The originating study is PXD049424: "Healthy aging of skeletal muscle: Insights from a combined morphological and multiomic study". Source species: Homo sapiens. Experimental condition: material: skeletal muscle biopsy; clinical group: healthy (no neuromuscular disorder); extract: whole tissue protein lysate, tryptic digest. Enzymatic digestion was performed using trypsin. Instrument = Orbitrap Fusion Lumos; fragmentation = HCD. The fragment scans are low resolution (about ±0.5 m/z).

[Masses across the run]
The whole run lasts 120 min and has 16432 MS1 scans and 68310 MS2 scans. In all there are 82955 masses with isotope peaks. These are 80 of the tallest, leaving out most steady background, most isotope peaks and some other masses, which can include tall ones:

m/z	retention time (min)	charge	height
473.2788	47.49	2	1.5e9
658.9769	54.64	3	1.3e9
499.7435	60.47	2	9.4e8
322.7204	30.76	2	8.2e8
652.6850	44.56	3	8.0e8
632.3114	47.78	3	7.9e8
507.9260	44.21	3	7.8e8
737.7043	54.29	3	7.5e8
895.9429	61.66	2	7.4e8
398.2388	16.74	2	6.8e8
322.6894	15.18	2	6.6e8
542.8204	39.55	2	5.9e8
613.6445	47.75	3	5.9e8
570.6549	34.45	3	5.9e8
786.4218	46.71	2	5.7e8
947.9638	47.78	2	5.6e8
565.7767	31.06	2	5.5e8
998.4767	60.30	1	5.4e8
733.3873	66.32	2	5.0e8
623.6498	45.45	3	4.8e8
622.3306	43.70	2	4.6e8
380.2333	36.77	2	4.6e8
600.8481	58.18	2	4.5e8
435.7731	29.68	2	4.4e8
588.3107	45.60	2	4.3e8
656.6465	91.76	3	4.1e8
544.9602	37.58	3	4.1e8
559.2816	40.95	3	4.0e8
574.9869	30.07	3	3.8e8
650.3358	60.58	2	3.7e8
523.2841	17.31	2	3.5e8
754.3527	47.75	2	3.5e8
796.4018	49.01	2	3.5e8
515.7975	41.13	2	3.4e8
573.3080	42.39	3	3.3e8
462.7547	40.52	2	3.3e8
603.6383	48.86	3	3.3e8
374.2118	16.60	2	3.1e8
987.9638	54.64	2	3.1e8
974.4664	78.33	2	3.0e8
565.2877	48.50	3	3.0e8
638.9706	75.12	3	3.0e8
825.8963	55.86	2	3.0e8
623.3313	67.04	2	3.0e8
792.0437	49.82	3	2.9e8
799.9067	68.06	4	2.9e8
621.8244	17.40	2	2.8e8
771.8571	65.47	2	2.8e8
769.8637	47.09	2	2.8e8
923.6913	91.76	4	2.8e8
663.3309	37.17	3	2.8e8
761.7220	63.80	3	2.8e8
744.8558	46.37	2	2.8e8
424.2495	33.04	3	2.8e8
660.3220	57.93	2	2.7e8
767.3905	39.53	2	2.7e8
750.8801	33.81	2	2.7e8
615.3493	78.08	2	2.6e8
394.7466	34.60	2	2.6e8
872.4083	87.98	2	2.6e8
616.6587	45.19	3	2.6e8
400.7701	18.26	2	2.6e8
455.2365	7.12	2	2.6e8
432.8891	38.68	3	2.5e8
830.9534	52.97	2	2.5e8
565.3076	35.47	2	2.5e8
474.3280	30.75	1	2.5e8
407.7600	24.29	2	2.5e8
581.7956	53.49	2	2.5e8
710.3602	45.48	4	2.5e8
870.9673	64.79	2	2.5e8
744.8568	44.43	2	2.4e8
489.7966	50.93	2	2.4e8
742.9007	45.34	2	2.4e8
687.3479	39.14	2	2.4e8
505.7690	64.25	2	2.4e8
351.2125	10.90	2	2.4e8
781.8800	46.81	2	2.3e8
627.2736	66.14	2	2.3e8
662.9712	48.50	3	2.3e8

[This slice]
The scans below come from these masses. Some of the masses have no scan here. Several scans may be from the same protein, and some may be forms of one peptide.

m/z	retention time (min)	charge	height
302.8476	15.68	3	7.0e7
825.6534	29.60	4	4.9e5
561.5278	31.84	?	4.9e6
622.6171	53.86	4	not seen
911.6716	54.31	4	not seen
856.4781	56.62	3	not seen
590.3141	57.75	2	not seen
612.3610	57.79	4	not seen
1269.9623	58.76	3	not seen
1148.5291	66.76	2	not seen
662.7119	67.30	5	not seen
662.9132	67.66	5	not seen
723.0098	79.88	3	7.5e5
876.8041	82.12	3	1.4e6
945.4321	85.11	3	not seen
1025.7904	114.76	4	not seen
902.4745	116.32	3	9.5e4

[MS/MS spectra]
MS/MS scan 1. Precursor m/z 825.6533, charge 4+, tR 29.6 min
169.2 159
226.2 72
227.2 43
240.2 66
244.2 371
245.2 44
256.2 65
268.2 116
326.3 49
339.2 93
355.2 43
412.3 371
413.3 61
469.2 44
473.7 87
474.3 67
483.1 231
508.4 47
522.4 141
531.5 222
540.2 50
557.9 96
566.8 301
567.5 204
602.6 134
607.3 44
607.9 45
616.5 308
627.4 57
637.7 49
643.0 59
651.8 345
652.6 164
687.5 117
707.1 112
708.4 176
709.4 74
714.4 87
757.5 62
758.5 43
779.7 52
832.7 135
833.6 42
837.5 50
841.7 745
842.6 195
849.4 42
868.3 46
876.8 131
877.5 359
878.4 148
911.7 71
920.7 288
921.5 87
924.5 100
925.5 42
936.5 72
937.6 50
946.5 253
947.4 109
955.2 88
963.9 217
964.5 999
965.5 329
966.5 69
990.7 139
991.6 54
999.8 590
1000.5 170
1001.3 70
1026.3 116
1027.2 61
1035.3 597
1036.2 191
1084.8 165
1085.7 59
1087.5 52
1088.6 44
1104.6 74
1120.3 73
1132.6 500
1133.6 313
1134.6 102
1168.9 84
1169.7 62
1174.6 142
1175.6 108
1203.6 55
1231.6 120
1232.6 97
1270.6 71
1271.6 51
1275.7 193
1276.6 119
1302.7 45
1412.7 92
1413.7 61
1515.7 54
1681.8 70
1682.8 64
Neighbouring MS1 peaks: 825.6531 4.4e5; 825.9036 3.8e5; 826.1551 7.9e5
Proposed sequence: SRPQASSYSPAVAASSAPATHTSYSEGPAAPAPK
Probability: 0.99
From: a variant or close relative of LIM domain-binding protein 3 (LDB3, O75112)
Peaks accounted for: 244.2 (y2 or b2) | 326.3 (y7^2) | 412.3 (y4) | 413.3 (y4 M+1) | 469.2 (b4) | 483.1 (b9^2) | 522.4 (b10-H2O^2 or b5-H2O) | 531.5 (b10^2) | 566.8 (b11^2) | 616.5 (b12^2) | 627.4 (b6) | 651.8 (b13^2) | 687.5 (b14^2) | 707.1 (y14^2) | 708.4 (y8) | 709.4 (y8 M+1) | 714.4 (b7) | 757.5 (y15^2) | 832.7 (y17-H2O^2) | 837.5 (y9) | 841.7 (y17^2) | 876.8 (y18^2) | 877.5 (b8) | 878.4 (b8 M+1) | 911.7 (y19-H2O^2) | 920.7 (y19^2) | 924.5 (y10) | 925.5 (y10 M+1) | 946.5 (b9-H2O) | 955.2 (y20-H2O^2) | 963.9 (y20^2 or b30^3) | 964.5 (b9) | 965.5 (b9 M+1) | 990.7 (y21-H2O^2) | 999.8 (y21^2) | 1035.3 (y22^2) | 1084.8 (y23^2) | 1087.5 (y11) | 1088.6 (y11 M+1) | 1104.6 (a11) | 1120.3 (y24^2) | 1132.6 (b11) | 1133.6 (b11 M+1) | 1168.9 (y25^2) | 1174.6 (y12) | 1175.6 (y12 M+1) | 1231.6 (b12) | 1232.6 (b12 M+1) | 1275.7 (y13) | 1276.6 (y13 M+1) | 1302.7 (b13) | 1412.7 (y14) | 1413.7 (y14 M+1) | 1681.8 (y17) | 1682.8 (y17 M+1)

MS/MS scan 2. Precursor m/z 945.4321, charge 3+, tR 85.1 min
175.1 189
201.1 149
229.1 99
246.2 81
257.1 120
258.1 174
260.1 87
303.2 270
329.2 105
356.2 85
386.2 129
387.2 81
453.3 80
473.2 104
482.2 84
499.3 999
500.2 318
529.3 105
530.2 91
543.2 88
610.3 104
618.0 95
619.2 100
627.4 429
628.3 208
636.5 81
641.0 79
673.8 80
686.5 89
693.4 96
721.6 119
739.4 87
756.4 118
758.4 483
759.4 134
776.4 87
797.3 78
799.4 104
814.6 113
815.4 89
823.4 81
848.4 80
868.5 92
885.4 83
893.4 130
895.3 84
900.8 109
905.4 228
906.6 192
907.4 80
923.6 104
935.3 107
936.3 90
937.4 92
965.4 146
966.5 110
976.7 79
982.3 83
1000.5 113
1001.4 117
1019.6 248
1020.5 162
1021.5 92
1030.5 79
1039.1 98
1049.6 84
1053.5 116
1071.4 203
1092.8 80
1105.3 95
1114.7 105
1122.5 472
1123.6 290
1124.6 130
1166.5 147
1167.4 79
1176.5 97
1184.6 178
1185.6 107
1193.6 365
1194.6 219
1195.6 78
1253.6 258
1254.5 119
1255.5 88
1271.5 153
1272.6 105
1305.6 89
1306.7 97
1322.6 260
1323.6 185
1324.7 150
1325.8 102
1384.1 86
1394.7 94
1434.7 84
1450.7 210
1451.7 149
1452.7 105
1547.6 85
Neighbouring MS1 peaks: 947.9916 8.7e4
Proposed sequence: AGGAESGPEEDALSLGAEACNFMQPVGAR
Probability: 0.90
From: Synaptopodin 2-like protein (SYNPO2L, Q9H987)
Peaks accounted for: 175.1 (y1) | 229.1 (y2-NH3 or a4) | 246.2 (y2) | 257.1 (b4) | 303.2 (y3) | 386.2 (b5) | 453.3 (y8^2) | 473.2 (b6) | 499.3 (y5) | 500.2 (y5 M+1) | 627.4 (y6) | 628.3 (y6 M+1) | 636.5 (b14^2) | 721.6 (b16^2) | 758.4 (y7) | 759.4 (y7 M+1) | 885.4 (b10) | 905.4 (y8) | 965.4 (b21^2) | 1000.5 (b11) | 1019.6 (y9) | 1020.5 (y9 M+1) | 1039.1 (b22^2) | 1071.4 (b12) | 1122.5 (y10) | 1123.6 (y10 M+1) | 1166.5 (b13-H2O) | 1167.4 (b13-H2O M+1) | 1176.5 (y11-NH3) | 1184.6 (b13) | 1185.6 (b13 M+1) | 1193.6 (y11) | 1194.6 (y11 M+1) | 1253.6 (b14-H2O) | 1254.5 (b14-H2O M+1) | 1271.5 (b14) | 1272.6 (b14 M+1) | 1305.6 (y12-NH3) | 1322.6 (y12) | 1323.6 (y12 M+1) | 1450.7 (y14) | 1451.7 (y14 M+1)

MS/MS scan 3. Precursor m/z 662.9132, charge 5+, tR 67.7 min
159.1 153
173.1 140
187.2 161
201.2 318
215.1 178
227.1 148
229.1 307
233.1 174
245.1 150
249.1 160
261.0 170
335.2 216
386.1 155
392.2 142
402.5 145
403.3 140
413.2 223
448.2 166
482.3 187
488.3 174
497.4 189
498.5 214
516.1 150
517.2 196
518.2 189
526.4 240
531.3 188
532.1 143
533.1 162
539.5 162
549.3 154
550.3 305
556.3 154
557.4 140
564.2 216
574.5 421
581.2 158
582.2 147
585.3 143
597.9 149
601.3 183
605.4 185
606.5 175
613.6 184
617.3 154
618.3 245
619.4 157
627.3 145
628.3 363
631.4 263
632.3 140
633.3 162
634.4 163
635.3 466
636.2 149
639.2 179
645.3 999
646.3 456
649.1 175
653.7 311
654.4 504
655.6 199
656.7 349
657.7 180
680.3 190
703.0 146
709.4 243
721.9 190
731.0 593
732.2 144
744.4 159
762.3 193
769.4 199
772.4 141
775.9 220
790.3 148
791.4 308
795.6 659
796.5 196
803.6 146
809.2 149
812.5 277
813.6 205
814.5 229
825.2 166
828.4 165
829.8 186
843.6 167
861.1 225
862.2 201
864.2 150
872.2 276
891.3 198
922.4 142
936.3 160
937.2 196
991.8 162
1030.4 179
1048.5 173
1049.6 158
Proposed sequence: KPFGNSLFHMEDGEPYCEKDYINLFSTK via the M+1 peak
Probability: 0.30
Runners-up: none of these 0.70
From: LIM domain-binding protein 3 (LDB3, O75112), if the peptide is right
Peaks accounted for: 335.2 (y3) | 482.3 (y4) | 574.5 (y14^3) | 631.4 (b6) | 632.3 (b6 M+1) | 645.3 (b11^2) | 709.4 (y6) | 731.0 (b13^2 or y12^2) | 744.4 (b7) | 795.6 (b14^2) | 861.1 (y14^2)

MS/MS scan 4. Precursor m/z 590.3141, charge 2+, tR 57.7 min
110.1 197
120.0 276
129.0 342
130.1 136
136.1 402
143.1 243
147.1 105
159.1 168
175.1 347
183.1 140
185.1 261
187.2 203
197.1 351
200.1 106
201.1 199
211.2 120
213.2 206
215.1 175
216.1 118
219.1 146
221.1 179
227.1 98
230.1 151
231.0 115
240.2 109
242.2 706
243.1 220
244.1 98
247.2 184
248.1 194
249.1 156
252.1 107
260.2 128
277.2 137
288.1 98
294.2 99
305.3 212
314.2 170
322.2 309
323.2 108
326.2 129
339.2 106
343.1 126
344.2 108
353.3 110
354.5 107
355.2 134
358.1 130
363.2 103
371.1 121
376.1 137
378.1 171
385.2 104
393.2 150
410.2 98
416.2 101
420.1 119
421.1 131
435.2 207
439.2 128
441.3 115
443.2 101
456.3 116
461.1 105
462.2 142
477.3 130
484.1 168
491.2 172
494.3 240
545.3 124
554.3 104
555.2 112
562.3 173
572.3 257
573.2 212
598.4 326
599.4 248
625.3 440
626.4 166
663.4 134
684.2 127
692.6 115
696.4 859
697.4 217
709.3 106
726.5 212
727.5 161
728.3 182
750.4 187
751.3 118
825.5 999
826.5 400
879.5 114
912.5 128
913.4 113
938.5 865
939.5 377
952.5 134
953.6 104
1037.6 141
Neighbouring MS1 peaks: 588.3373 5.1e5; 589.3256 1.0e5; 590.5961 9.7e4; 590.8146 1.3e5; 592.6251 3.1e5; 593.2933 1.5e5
Proposed sequence: AAVLEAMTAFR
Probability: 0.99
From: Delta-aminolevulinic acid dehydratase (ALAD, P13716)
Peaks accounted for: 120.0 (imm F) | 143.1 (b2) | 175.1 (y1) | 242.2 (b3) | 322.2 (y2) | 355.2 (b4) | 393.2 (y3) | 494.3 (y4) | 555.2 (b6) | 625.3 (y5) | 626.4 (y5 M+1) | 696.4 (y6) | 697.4 (y6 M+1) | 825.5 (y7) | 826.5 (y7 M+1) | 938.5 (y8) | 939.5 (y8 M+1) | 1037.6 (y9)

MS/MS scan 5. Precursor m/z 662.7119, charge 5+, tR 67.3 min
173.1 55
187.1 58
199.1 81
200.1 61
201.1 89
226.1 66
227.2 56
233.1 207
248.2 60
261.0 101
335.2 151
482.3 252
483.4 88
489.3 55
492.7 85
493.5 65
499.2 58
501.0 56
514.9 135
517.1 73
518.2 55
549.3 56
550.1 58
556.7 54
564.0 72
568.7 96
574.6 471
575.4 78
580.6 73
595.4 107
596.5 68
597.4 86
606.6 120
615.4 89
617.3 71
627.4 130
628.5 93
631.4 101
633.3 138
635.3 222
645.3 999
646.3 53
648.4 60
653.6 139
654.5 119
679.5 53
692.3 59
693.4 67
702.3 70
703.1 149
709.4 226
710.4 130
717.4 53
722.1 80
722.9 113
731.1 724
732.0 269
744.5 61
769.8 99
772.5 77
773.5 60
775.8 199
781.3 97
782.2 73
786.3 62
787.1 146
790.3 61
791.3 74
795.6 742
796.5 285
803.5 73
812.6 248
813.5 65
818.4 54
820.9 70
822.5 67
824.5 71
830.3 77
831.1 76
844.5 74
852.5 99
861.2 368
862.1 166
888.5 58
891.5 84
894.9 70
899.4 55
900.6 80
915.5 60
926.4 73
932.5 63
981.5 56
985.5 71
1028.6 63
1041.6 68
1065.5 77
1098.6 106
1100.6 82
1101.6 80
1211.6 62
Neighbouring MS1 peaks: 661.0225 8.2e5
Proposed sequence: KPFGNSLFHMEDGEPYCEKDYINLFSTK
Probability: 0.90
From: LIM domain-binding protein 3 (LDB3, O75112)
Peaks accounted for: 226.1 (b2) | 248.2 (y2) | 335.2 (y3) | 482.3 (y4) | 483.4 (y4 M+1) | 514.9 (b9^2) | 574.6 (y14^3) | 595.4 (y5) | 631.4 (b6) | 645.3 (b11^2) | 709.4 (y6) | 710.4 (y6 M+1) | 731.1 (b13^2 or y12^2) | 744.5 (b7) | 795.6 (b14^2) | 812.6 (y13^2) | 822.5 (y7) | 861.2 (y14^2) | 891.5 (b8) | 985.5 (y8) | 1028.6 (b9) | 1041.6 (b18^2) | 1100.6 (y9)

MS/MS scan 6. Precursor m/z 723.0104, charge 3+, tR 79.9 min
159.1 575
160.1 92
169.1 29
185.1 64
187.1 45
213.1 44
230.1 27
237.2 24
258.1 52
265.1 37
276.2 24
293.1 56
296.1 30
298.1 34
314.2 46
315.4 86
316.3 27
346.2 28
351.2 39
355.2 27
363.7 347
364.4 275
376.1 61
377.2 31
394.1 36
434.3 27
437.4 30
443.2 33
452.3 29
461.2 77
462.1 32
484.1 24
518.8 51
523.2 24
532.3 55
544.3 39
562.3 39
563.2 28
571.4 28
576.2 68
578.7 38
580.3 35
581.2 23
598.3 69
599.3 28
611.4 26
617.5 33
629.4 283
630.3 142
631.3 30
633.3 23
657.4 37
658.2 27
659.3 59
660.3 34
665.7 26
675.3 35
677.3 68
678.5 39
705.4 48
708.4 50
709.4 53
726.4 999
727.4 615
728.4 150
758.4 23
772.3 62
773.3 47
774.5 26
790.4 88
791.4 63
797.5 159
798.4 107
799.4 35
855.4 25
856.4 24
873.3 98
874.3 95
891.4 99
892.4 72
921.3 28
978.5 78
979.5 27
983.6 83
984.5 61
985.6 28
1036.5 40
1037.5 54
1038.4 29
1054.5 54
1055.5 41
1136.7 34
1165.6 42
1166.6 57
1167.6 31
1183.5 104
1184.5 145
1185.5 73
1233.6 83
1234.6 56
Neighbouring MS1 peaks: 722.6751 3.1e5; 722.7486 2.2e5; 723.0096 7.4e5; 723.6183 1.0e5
Proposed sequence: DPTFDTITYEWAPPGVTQK via the M+1 peak
Probability: 0.50
Runners-up: none of these 0.50
From: LIM and cysteine-rich domains protein 1 (LMCD1, Q9NZU5), if the peptide is right
Peaks accounted for: 159.1 (imm W) | 185.1 (a2) | 213.1 (b2) | 296.1 (b3-H2O) | 314.2 (b3) | 315.4 (y6^2) | 363.7 (y7^2) | 376.1 (y3) | 443.2 (b4-H2O) | 461.2 (b4) | 462.1 (b4 M+1) | 532.3 (y5) | 576.2 (b5) | 611.4 (y6-H2O) | 629.4 (y6) | 630.3 (y6 M+1) | 659.3 (b6-H2O) | 677.3 (b6) | 678.5 (b6 M+1) | 708.4 (y7-H2O) | 709.4 (y7-NH3) | 726.4 (y7) | 727.4 (y7 M+1) | 772.3 (b7-H2O) | 790.4 (b7) | 797.5 (y8) | 873.3 (b8-H2O) | 891.4 (b8) | 892.4 (b8 M+1) | 983.6 (y9) | 984.5 (y9 M+1) | 1036.5 (b9-H2O) | 1054.5 (b9) | 1055.5 (b9 M+1) | 1183.5 (b10)

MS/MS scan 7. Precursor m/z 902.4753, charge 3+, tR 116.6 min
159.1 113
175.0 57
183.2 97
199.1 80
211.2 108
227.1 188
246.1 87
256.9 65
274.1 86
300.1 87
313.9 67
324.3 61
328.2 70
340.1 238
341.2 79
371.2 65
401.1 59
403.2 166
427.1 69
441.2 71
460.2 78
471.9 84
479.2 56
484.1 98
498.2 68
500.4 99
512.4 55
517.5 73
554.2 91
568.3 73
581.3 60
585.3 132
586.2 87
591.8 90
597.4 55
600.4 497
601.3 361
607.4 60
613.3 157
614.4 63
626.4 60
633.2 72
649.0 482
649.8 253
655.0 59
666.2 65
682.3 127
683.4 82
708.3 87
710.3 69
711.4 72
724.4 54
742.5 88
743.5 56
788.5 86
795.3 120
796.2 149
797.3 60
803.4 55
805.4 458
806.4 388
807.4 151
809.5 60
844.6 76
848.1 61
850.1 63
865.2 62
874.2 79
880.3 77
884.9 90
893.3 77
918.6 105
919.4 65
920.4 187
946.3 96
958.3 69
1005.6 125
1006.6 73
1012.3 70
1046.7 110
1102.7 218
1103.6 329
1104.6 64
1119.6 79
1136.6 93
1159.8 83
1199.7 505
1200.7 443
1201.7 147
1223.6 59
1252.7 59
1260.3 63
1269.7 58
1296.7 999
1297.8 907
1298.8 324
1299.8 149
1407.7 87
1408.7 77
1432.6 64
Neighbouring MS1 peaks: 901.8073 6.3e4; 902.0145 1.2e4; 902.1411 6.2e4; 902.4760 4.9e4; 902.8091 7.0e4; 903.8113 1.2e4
Proposed sequence: WSPELPVCAPIICPPPSIPTFATLR
Probability: 0.90
From: Beta-2-glycoprotein 1 (APOH, P02749)
Peaks accounted for: 159.1 (imm W) | 175.0 (y1) | 246.1 (a2) | 274.1 (b2) | 371.2 (b3) | 403.2 (y7^2) | 460.2 (y4) | 585.3 (a5) | 600.4 (y11^2) | 607.4 (y5) | 613.3 (b5) | 614.4 (b5 M+1) | 649.0 (y12^2) | 708.3 (y6) | 710.3 (b6) | 788.5 (y7-NH3) | 805.4 (y7) | 809.5 (b7) | 918.6 (y8) | 1005.6 (y9) | 1006.6 (y9 M+1) | 1102.7 (y10) | 1103.6 (y21^2) | 1199.7 (y11) | 1200.7 (y11 M+1) | 1260.3 (y24^2) | 1296.7 (y12) | 1297.8 (y12 M+1)

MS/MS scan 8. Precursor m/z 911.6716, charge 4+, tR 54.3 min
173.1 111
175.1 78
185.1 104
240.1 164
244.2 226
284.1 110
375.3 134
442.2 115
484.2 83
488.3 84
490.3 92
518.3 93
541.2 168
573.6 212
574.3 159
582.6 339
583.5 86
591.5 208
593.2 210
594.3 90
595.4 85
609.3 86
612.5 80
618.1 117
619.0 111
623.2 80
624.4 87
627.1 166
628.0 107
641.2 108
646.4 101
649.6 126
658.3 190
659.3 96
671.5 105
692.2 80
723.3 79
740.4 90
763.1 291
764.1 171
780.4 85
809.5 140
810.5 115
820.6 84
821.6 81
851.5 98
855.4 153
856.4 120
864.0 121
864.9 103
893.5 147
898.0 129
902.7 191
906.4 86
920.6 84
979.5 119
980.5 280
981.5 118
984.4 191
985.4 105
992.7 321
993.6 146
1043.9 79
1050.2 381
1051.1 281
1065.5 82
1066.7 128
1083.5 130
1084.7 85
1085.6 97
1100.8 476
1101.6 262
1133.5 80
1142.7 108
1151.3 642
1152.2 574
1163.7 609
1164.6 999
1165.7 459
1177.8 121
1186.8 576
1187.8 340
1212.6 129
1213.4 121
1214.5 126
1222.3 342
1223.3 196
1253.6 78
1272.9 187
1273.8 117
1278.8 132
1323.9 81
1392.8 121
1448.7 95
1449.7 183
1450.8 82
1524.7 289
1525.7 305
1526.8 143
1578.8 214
Proposed sequence: QQEKPEGAETTAATTN[+0.9840]GSLSDPSKEVEYVCELCK
Probability: 0.85
Runners-up: none of these 0.15
From: LIM and cysteine-rich domains protein 1 (LMCD1, Q9NZU5)
Peaks accounted for: 240.1 (b2-NH3) | 593.2 (b5-H2O) | 594.3 (b5-H2O M+1) | 671.5 (b13^2) | 723.3 (b6-NH3) | 740.4 (b6) | 780.4 (b7-NH3) | 851.5 (b8-NH3) | 980.5 (b9-NH3) | 981.5 (b9-NH3 M+1) | 984.4 (b28^3 or y18-H2O^2) | 1085.6 (y9) | 1142.7 (b23-H2O^2) | 1214.5 (y10) | 1253.6 (b12-NH3)

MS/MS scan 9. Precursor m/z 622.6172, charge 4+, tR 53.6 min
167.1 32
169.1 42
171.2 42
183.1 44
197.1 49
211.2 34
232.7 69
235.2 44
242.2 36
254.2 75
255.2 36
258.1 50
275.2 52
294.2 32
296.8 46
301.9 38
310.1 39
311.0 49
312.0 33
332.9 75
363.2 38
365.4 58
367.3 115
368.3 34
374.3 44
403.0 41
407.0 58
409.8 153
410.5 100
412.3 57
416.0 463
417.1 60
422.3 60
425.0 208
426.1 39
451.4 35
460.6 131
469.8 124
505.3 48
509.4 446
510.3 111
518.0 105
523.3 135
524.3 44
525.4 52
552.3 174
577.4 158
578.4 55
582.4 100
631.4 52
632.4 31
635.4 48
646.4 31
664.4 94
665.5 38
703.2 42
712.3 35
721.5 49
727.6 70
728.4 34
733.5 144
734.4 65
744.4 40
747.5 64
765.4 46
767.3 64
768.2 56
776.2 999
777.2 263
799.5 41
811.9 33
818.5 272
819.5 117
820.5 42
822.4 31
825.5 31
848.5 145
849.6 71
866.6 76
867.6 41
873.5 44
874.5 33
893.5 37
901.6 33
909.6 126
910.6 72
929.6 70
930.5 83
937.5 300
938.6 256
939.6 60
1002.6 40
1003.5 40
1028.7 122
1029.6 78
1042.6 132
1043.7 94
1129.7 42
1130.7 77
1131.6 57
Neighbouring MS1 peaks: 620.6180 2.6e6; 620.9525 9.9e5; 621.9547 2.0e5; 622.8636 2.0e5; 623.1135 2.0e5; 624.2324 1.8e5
Proposed sequence: RPIPISTTAPPVQTPLPVIPHQK
Probability: 0.99
From: LIM domain-binding protein 3 (LDB3, O75112)
Peaks accounted for: 254.2 (b2) | 258.1 (y2-NH3) | 275.2 (y2) | 367.3 (b3) | 368.3 (b3 M+1) | 409.8 (y7^2) | 412.3 (y3) | 509.4 (y4) | 510.3 (y4 M+1) | 518.0 (b10^2 or y14^3) | 577.4 (b5) | 578.4 (b5 M+1) | 646.4 (b6-H2O) | 664.4 (b6) | 665.5 (b6 M+1) | 721.5 (y6) | 747.5 (b7-H2O) | 765.4 (b7) | 776.2 (y14^2) | 818.5 (y7) | 819.5 (y7 M+1) | 848.5 (b8-H2O) | 866.6 (b8) | 867.6 (b8 M+1) | 909.6 (a9) | 937.5 (b9) | 1028.7 (y9) | 1129.7 (y10)

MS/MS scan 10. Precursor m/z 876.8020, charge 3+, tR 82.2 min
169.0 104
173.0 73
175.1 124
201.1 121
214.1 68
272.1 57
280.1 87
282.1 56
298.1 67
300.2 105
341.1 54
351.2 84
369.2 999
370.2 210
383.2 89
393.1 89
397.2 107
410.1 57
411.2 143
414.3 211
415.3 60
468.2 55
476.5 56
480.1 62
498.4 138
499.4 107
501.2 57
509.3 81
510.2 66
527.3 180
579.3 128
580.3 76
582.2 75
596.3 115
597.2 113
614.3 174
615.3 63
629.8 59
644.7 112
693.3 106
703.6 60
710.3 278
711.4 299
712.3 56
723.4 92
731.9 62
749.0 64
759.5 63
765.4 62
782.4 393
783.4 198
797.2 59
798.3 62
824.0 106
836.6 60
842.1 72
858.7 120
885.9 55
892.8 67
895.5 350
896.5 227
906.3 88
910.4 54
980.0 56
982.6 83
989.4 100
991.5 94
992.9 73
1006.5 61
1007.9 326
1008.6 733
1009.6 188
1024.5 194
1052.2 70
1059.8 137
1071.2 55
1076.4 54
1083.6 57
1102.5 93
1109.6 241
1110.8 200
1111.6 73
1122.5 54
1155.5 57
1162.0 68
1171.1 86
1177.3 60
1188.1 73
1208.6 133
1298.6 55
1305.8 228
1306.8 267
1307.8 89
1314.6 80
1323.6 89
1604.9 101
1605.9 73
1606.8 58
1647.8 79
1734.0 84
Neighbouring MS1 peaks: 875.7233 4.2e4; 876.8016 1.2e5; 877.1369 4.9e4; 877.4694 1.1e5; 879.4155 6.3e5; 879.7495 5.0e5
Proposed sequence: no confident match

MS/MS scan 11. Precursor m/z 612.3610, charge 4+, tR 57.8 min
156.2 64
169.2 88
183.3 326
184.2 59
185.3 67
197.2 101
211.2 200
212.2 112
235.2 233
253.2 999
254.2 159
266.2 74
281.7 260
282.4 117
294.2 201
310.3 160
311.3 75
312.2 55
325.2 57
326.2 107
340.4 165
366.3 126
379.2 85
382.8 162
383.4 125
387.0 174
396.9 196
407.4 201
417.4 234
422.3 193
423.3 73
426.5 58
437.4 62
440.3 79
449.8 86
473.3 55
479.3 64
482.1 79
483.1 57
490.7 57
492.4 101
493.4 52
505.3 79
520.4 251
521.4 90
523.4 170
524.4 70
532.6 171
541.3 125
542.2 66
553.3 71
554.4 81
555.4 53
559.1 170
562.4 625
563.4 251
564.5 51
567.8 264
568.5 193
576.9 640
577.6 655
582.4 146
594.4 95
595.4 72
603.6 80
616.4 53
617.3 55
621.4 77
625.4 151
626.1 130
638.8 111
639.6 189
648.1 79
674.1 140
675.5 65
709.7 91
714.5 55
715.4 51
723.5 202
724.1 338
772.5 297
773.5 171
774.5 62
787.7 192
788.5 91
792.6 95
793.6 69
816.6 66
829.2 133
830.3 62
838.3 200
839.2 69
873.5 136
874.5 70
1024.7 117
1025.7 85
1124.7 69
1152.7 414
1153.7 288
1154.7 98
Proposed sequence: SKRPIPISTTAPPVQTPLPVIPH
Probability: 0.99
From: LIM domain-binding protein 3 (LDB3, O75112)
Peaks accounted for: 156.2 (y1) | 235.2 (y2-H2O or b4^2) | 253.2 (y2) | 281.7 (y5^2) | 340.4 (b6^2) | 366.3 (y3) | 387.0 (y7^2) | 396.9 (b7^2) | 437.4 (y8^2) | 440.3 (b8^2) | 541.3 (b10^2) | 562.4 (y5) | 563.4 (y5 M+1) | 576.9 (b11^2) | 582.4 (b5) | 625.4 (b12^2) | 648.1 (y12^2) | 674.1 (b13^2) | 675.5 (y6) | 723.5 (b14^2) | 772.5 (y7) | 773.5 (y7 M+1) | 787.7 (b15^2) | 792.6 (b7) | 829.2 (b16-H2O^2) | 838.3 (b16^2) | 873.5 (y8) | 874.5 (y8 M+1) | 1152.7 (b11) | 1153.7 (b11 M+1)

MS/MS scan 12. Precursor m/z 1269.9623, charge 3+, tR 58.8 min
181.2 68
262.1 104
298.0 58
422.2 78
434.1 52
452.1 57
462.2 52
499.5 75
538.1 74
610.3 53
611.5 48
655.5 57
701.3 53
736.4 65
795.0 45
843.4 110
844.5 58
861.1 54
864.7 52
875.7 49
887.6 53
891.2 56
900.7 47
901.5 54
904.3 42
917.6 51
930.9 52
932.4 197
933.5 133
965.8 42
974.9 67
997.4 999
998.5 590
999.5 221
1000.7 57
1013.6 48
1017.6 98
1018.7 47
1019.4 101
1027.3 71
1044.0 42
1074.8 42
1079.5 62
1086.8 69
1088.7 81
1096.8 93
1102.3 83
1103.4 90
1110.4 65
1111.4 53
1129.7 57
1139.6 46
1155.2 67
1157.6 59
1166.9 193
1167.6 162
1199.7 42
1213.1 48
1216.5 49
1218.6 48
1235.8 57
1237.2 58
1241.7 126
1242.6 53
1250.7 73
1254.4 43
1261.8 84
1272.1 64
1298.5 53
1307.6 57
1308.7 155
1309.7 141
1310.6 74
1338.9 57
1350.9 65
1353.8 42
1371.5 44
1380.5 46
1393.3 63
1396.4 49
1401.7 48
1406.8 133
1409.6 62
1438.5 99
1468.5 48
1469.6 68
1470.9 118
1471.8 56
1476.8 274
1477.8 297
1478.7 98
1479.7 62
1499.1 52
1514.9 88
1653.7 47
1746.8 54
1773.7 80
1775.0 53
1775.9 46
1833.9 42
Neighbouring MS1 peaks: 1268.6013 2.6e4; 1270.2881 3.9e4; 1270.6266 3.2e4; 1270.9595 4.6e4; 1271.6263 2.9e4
Proposed sequence: GPTRPTPPGAPPDEVYLSDSPAEPAPTIPGPPSQGDSR
Probability: 0.90
From: Synaptopodin 2-like protein (SYNPO2L, Q9H987)
Peaks accounted for: 262.1 (y2) | 434.1 (y4) | 610.3 (b6) | 843.4 (y8) | 930.9 (y19^2) | 932.4 (b10) | 933.5 (b10 M+1) | 997.4 (y10) | 998.5 (y10 M+1) | 1088.7 (y22^2) | 1102.3 (b22^2) | 1166.9 (b23^2) | 1241.7 (b25-H2O^2 or b13) | 1250.7 (b25^2) | 1308.7 (y13) | 1309.7 (y13 M+1) | 1438.5 (y28^2) | 1469.6 (b15) | 1476.8 (y15) | 1477.8 (y15 M+1)

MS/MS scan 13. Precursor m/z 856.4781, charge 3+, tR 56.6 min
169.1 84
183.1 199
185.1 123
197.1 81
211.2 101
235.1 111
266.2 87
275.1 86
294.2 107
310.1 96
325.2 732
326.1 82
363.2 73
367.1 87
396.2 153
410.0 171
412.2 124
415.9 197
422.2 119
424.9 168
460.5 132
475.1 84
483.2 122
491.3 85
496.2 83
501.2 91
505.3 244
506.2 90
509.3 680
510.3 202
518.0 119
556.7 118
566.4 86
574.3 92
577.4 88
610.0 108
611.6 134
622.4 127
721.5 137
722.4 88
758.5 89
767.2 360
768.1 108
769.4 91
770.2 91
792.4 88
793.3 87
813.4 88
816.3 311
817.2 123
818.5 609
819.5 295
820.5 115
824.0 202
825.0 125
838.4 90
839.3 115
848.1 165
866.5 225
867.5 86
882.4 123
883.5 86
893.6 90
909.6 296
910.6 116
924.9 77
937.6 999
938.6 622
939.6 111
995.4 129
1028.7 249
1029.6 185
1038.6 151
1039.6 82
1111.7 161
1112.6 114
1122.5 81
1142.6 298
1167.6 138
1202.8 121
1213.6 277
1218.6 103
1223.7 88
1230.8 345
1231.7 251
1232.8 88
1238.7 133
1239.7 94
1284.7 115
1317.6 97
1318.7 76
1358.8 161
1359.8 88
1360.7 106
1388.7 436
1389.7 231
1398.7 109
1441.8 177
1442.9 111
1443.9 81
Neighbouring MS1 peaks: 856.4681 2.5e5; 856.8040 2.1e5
Relative to scan 9, the neutral mass is about 79.97 Da heavier. The peaks in common include that scan's b8, b9, y2, y3, y4, y7, y7^2 and y9. Shifted by that mass, divided by the ion's charge: that scan's y14^2 to 816.3.
Proposed sequence: RPIPISTTAPPVQT(ph)PLPVIPHQK
Probability: 0.98
From: LIM domain-binding protein 3 (LDB3, O75112)
Peaks accounted for: 275.1 (y2) | 410.0 (y7^2) | 412.2 (y3) | 509.3 (y4) | 510.3 (y4 M+1) | 518.0 (b10^2) | 566.4 (b11^2) | 577.4 (b5) | 622.4 (y5) | 721.5 (y6 or b14-H3PO4^2) | 767.2 (y14-H3PO4^2 or y13^2) | 816.3 (y14^2) | 818.5 (y7) | 819.5 (y7 M+1) | 824.0 (precursor-H3PO4^3) | 866.5 (b8) | 867.5 (b8 M+1) | 909.6 (a9) | 924.9 (b18-H3PO4^2) | 937.6 (b9) | 938.6 (b9 M+1) | 1028.7 (y9) | 1111.7 (y10-H3PO4) | 1112.6 (y10-H3PO4 M+1) | 1230.8 (b12) | 1231.7 (b12 M+1) | 1358.8 (b13) | 1359.8 (b13 M+1) | 1441.8 (b14-H3PO4) | 1442.9 (b14-H3PO4 M+1)

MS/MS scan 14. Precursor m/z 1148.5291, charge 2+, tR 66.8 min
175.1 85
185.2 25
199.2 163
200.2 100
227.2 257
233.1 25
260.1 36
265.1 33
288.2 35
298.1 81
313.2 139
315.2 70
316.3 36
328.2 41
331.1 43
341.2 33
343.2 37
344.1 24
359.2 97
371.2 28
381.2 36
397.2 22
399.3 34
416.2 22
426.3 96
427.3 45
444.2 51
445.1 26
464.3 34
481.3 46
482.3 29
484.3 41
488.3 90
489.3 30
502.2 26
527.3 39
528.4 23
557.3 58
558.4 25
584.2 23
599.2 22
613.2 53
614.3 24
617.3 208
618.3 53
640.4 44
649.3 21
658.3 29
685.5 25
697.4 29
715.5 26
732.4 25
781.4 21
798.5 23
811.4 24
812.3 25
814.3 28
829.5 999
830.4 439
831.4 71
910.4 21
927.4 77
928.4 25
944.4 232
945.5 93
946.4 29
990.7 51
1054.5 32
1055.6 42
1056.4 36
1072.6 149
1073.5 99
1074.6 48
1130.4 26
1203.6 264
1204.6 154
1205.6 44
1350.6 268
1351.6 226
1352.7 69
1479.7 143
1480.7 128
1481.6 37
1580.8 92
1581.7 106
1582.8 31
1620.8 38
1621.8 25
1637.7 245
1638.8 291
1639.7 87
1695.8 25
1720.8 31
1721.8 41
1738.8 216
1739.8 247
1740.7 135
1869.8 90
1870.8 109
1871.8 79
Proposed sequence: ILAQMTGTEFMQ(deam)DPDEEALR
Probability: 0.75
Runners-up: ILAQMTGTEFMQDPDEEALR via the M+1 peak 0.20
Either deamidation, or the instrument picked a heavier isotope.
From: LIM domain-binding protein 3 (LDB3, O75112)
Peaks accounted for, taking the likeliest candidate: 175.1 (y1) | 199.2 (a2) | 227.2 (b2) | 288.2 (y2) | 298.1 (b3) | 341.2 (y3-H2O) | 359.2 (y3) | 426.3 (b4) | 488.3 (y4) | 489.3 (y4 M+1) | 557.3 (b5) | 558.4 (b5 M+1) | 617.3 (y5) | 618.3 (y5 M+1) | 640.4 (b6-H2O) | 658.3 (b6) | 697.4 (b7-H2O) | 715.5 (b7) | 732.4 (y6) | 798.5 (b8-H2O) | 811.4 (y7-H2O) | 812.3 (y7-NH3) | 829.5 (y7) | 830.4 (y7 M+1) | 944.4 (y8) | 945.5 (b9) | 946.4 (b9 M+1) | 1055.6 (y9-H2O) | 1073.5 (y9) | 1204.6 (y10) | 1351.6 (y11) | 1352.7 (b12) | 1480.7 (y12) | 1481.6 (y12 M+1) | 1581.7 (y13) | 1582.8 (y13 M+1) | 1620.8 (y14-H2O) | 1638.8 (y14) | 1639.7 (y14 M+1) | 1721.8 (y15-H2O) | 1739.8 (y15) | 1740.7 (y15 M+1) | 1870.8 (y16) | 1871.8 (y16 M+1)

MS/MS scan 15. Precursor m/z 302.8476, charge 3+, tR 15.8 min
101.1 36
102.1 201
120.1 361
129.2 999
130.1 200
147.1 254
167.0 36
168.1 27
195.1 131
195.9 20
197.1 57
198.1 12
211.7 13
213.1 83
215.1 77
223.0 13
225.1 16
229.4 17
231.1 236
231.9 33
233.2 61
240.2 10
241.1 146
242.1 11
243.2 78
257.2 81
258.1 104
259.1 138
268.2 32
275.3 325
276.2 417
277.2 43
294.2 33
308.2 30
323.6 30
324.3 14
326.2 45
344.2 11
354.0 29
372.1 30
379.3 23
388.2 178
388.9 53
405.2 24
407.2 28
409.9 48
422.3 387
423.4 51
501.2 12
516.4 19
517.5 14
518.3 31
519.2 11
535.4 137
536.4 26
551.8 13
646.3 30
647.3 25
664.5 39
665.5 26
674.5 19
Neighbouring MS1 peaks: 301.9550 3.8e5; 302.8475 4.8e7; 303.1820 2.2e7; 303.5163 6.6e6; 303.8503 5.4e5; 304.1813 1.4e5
Proposed sequence: EIEFLKK
Probability: 0.70
Runners-up: LEEFIKK 0.15; none of these 0.15
More than one sequence is compatible with the scan.
Peaks accounted for, taking the likeliest candidate: 102.1 (a1) | 120.1 (imm F) | 129.2 (y1-H2O) | 147.1 (y1) | 215.1 (a2) | 243.2 (b2) | 257.2 (y2-H2O) | 258.1 (y2-NH3) | 268.2 (y4^2) | 275.3 (y2) | 372.1 (b3) | 388.2 (y3) | 535.4 (y4) | 536.4 (y4 M+1) | 664.5 (y5)

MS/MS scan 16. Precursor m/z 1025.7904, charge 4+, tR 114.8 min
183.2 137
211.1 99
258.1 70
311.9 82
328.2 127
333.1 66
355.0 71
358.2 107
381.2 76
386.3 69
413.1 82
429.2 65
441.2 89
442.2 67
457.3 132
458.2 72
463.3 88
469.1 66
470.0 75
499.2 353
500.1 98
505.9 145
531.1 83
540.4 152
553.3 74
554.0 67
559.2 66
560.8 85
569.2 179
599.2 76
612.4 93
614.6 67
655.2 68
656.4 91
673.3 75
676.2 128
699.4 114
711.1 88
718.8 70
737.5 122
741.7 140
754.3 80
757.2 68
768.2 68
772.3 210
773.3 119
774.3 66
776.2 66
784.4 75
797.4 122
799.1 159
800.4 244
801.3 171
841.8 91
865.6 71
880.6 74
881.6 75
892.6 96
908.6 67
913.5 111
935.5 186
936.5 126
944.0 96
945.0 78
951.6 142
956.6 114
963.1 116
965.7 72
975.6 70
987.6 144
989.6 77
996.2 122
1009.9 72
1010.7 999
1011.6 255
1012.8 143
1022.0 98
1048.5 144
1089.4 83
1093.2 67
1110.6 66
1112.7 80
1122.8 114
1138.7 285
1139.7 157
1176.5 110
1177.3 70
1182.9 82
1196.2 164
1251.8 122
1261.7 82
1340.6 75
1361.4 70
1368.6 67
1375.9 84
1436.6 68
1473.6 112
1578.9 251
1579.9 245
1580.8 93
Proposed sequence: AWQTATTTLNASNLIYPIFVTDVPDDIQPITSLPGVAR via the M+1 peak
Probability: 0.85
Runners-up: none of these 0.15
From: Delta-aminolevulinic acid dehydratase (ALAD, P13716)
Peaks accounted for: 258.1 (b2) | 358.2 (a3) | 386.3 (b3) | 457.3 (y9^2) | 469.1 (b4-H2O) | 499.2 (y5) | 500.1 (y5 M+1) | 505.9 (y10^2) | 540.4 (b5-H2O) | 612.4 (y6) | 699.4 (y7) | 741.7 (y14^2) | 800.4 (y8) | 913.5 (y9) | 956.6 (b9-H2O) | 1010.7 (y10) | 1011.6 (y10 M+1) | 1138.7 (y11) | 1139.7 (y11 M+1) | 1251.8 (y12) | 1361.4 (y25-H2O^2) | 1473.6 (b14) | 1578.9 (y15) | 1579.9 (y15 M+1)

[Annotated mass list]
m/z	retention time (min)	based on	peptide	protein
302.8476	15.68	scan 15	EIEFLKK (uncertain)	-
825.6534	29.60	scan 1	SRPQASSYSPAVAASSAPATHTSYSEGPAAPAPK	a variant or close relative of LDB3
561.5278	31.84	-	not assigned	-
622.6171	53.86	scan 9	RPIPISTTAPPVQTPLPVIPHQK	LDB3
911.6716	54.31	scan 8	QQEKPEGAETTAATTN[+0.9840]GSLSDPSKEVEYVCELCK	LMCD1
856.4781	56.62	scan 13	RPIPISTTAPPVQT(ph)PLPVIPHQK	LDB3
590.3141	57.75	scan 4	AAVLEAMTAFR	ALAD
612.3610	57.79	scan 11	SKRPIPISTTAPPVQTPLPVIPH	LDB3
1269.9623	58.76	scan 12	GPTRPTPPGAPPDEVYLSDSPAEPAPTIPGPPSQGDSR	SYNPO2L
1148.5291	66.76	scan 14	ILAQMTGTEFMQ(deam)DPDEEALR (uncertain)	LDB3
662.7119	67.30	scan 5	KPFGNSLFHMEDGEPYCEKDYINLFSTK	LDB3
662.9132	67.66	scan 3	KPFGNSLFHMEDGEPYCEKDYINLFSTK via the M+1 peak (only a guess)	LDB3, if the peptide is right
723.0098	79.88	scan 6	DPTFDTITYEWAPPGVTQK via the M+1 peak (only a guess)	LMCD1, if the peptide is right
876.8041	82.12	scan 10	not assigned	-
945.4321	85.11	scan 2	AGGAESGPEEDALSLGAEACNFMQPVGAR	SYNPO2L
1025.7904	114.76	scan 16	AWQTATTTLNASNLIYPIFVTDVPDDIQPITSLPGVAR via the M+1 peak	ALAD
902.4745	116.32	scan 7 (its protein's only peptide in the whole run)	WSPELPVCAPIICPPPSIPTFATLR	APOH (rests on one peptide)

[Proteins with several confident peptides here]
- Scans 1, 5, 9, 11, 13 and 14: 5 peptides of LIM domain-binding protein 3 (LDB3, O75112) or of its close relatives. Scan 3 may belong here too.
- Scans 2 and 12: 2 peptides of Synaptopodin 2-like protein (SYNPO2L, Q9H987). These scans cover residues 161-198 and 665-693 of its 977 residues.
- Scans 4 and 16: 2 peptides of Delta-aminolevulinic acid dehydratase (ALAD, P13716). These scans cover residues 18-55 and 298-308 of its 330 residues.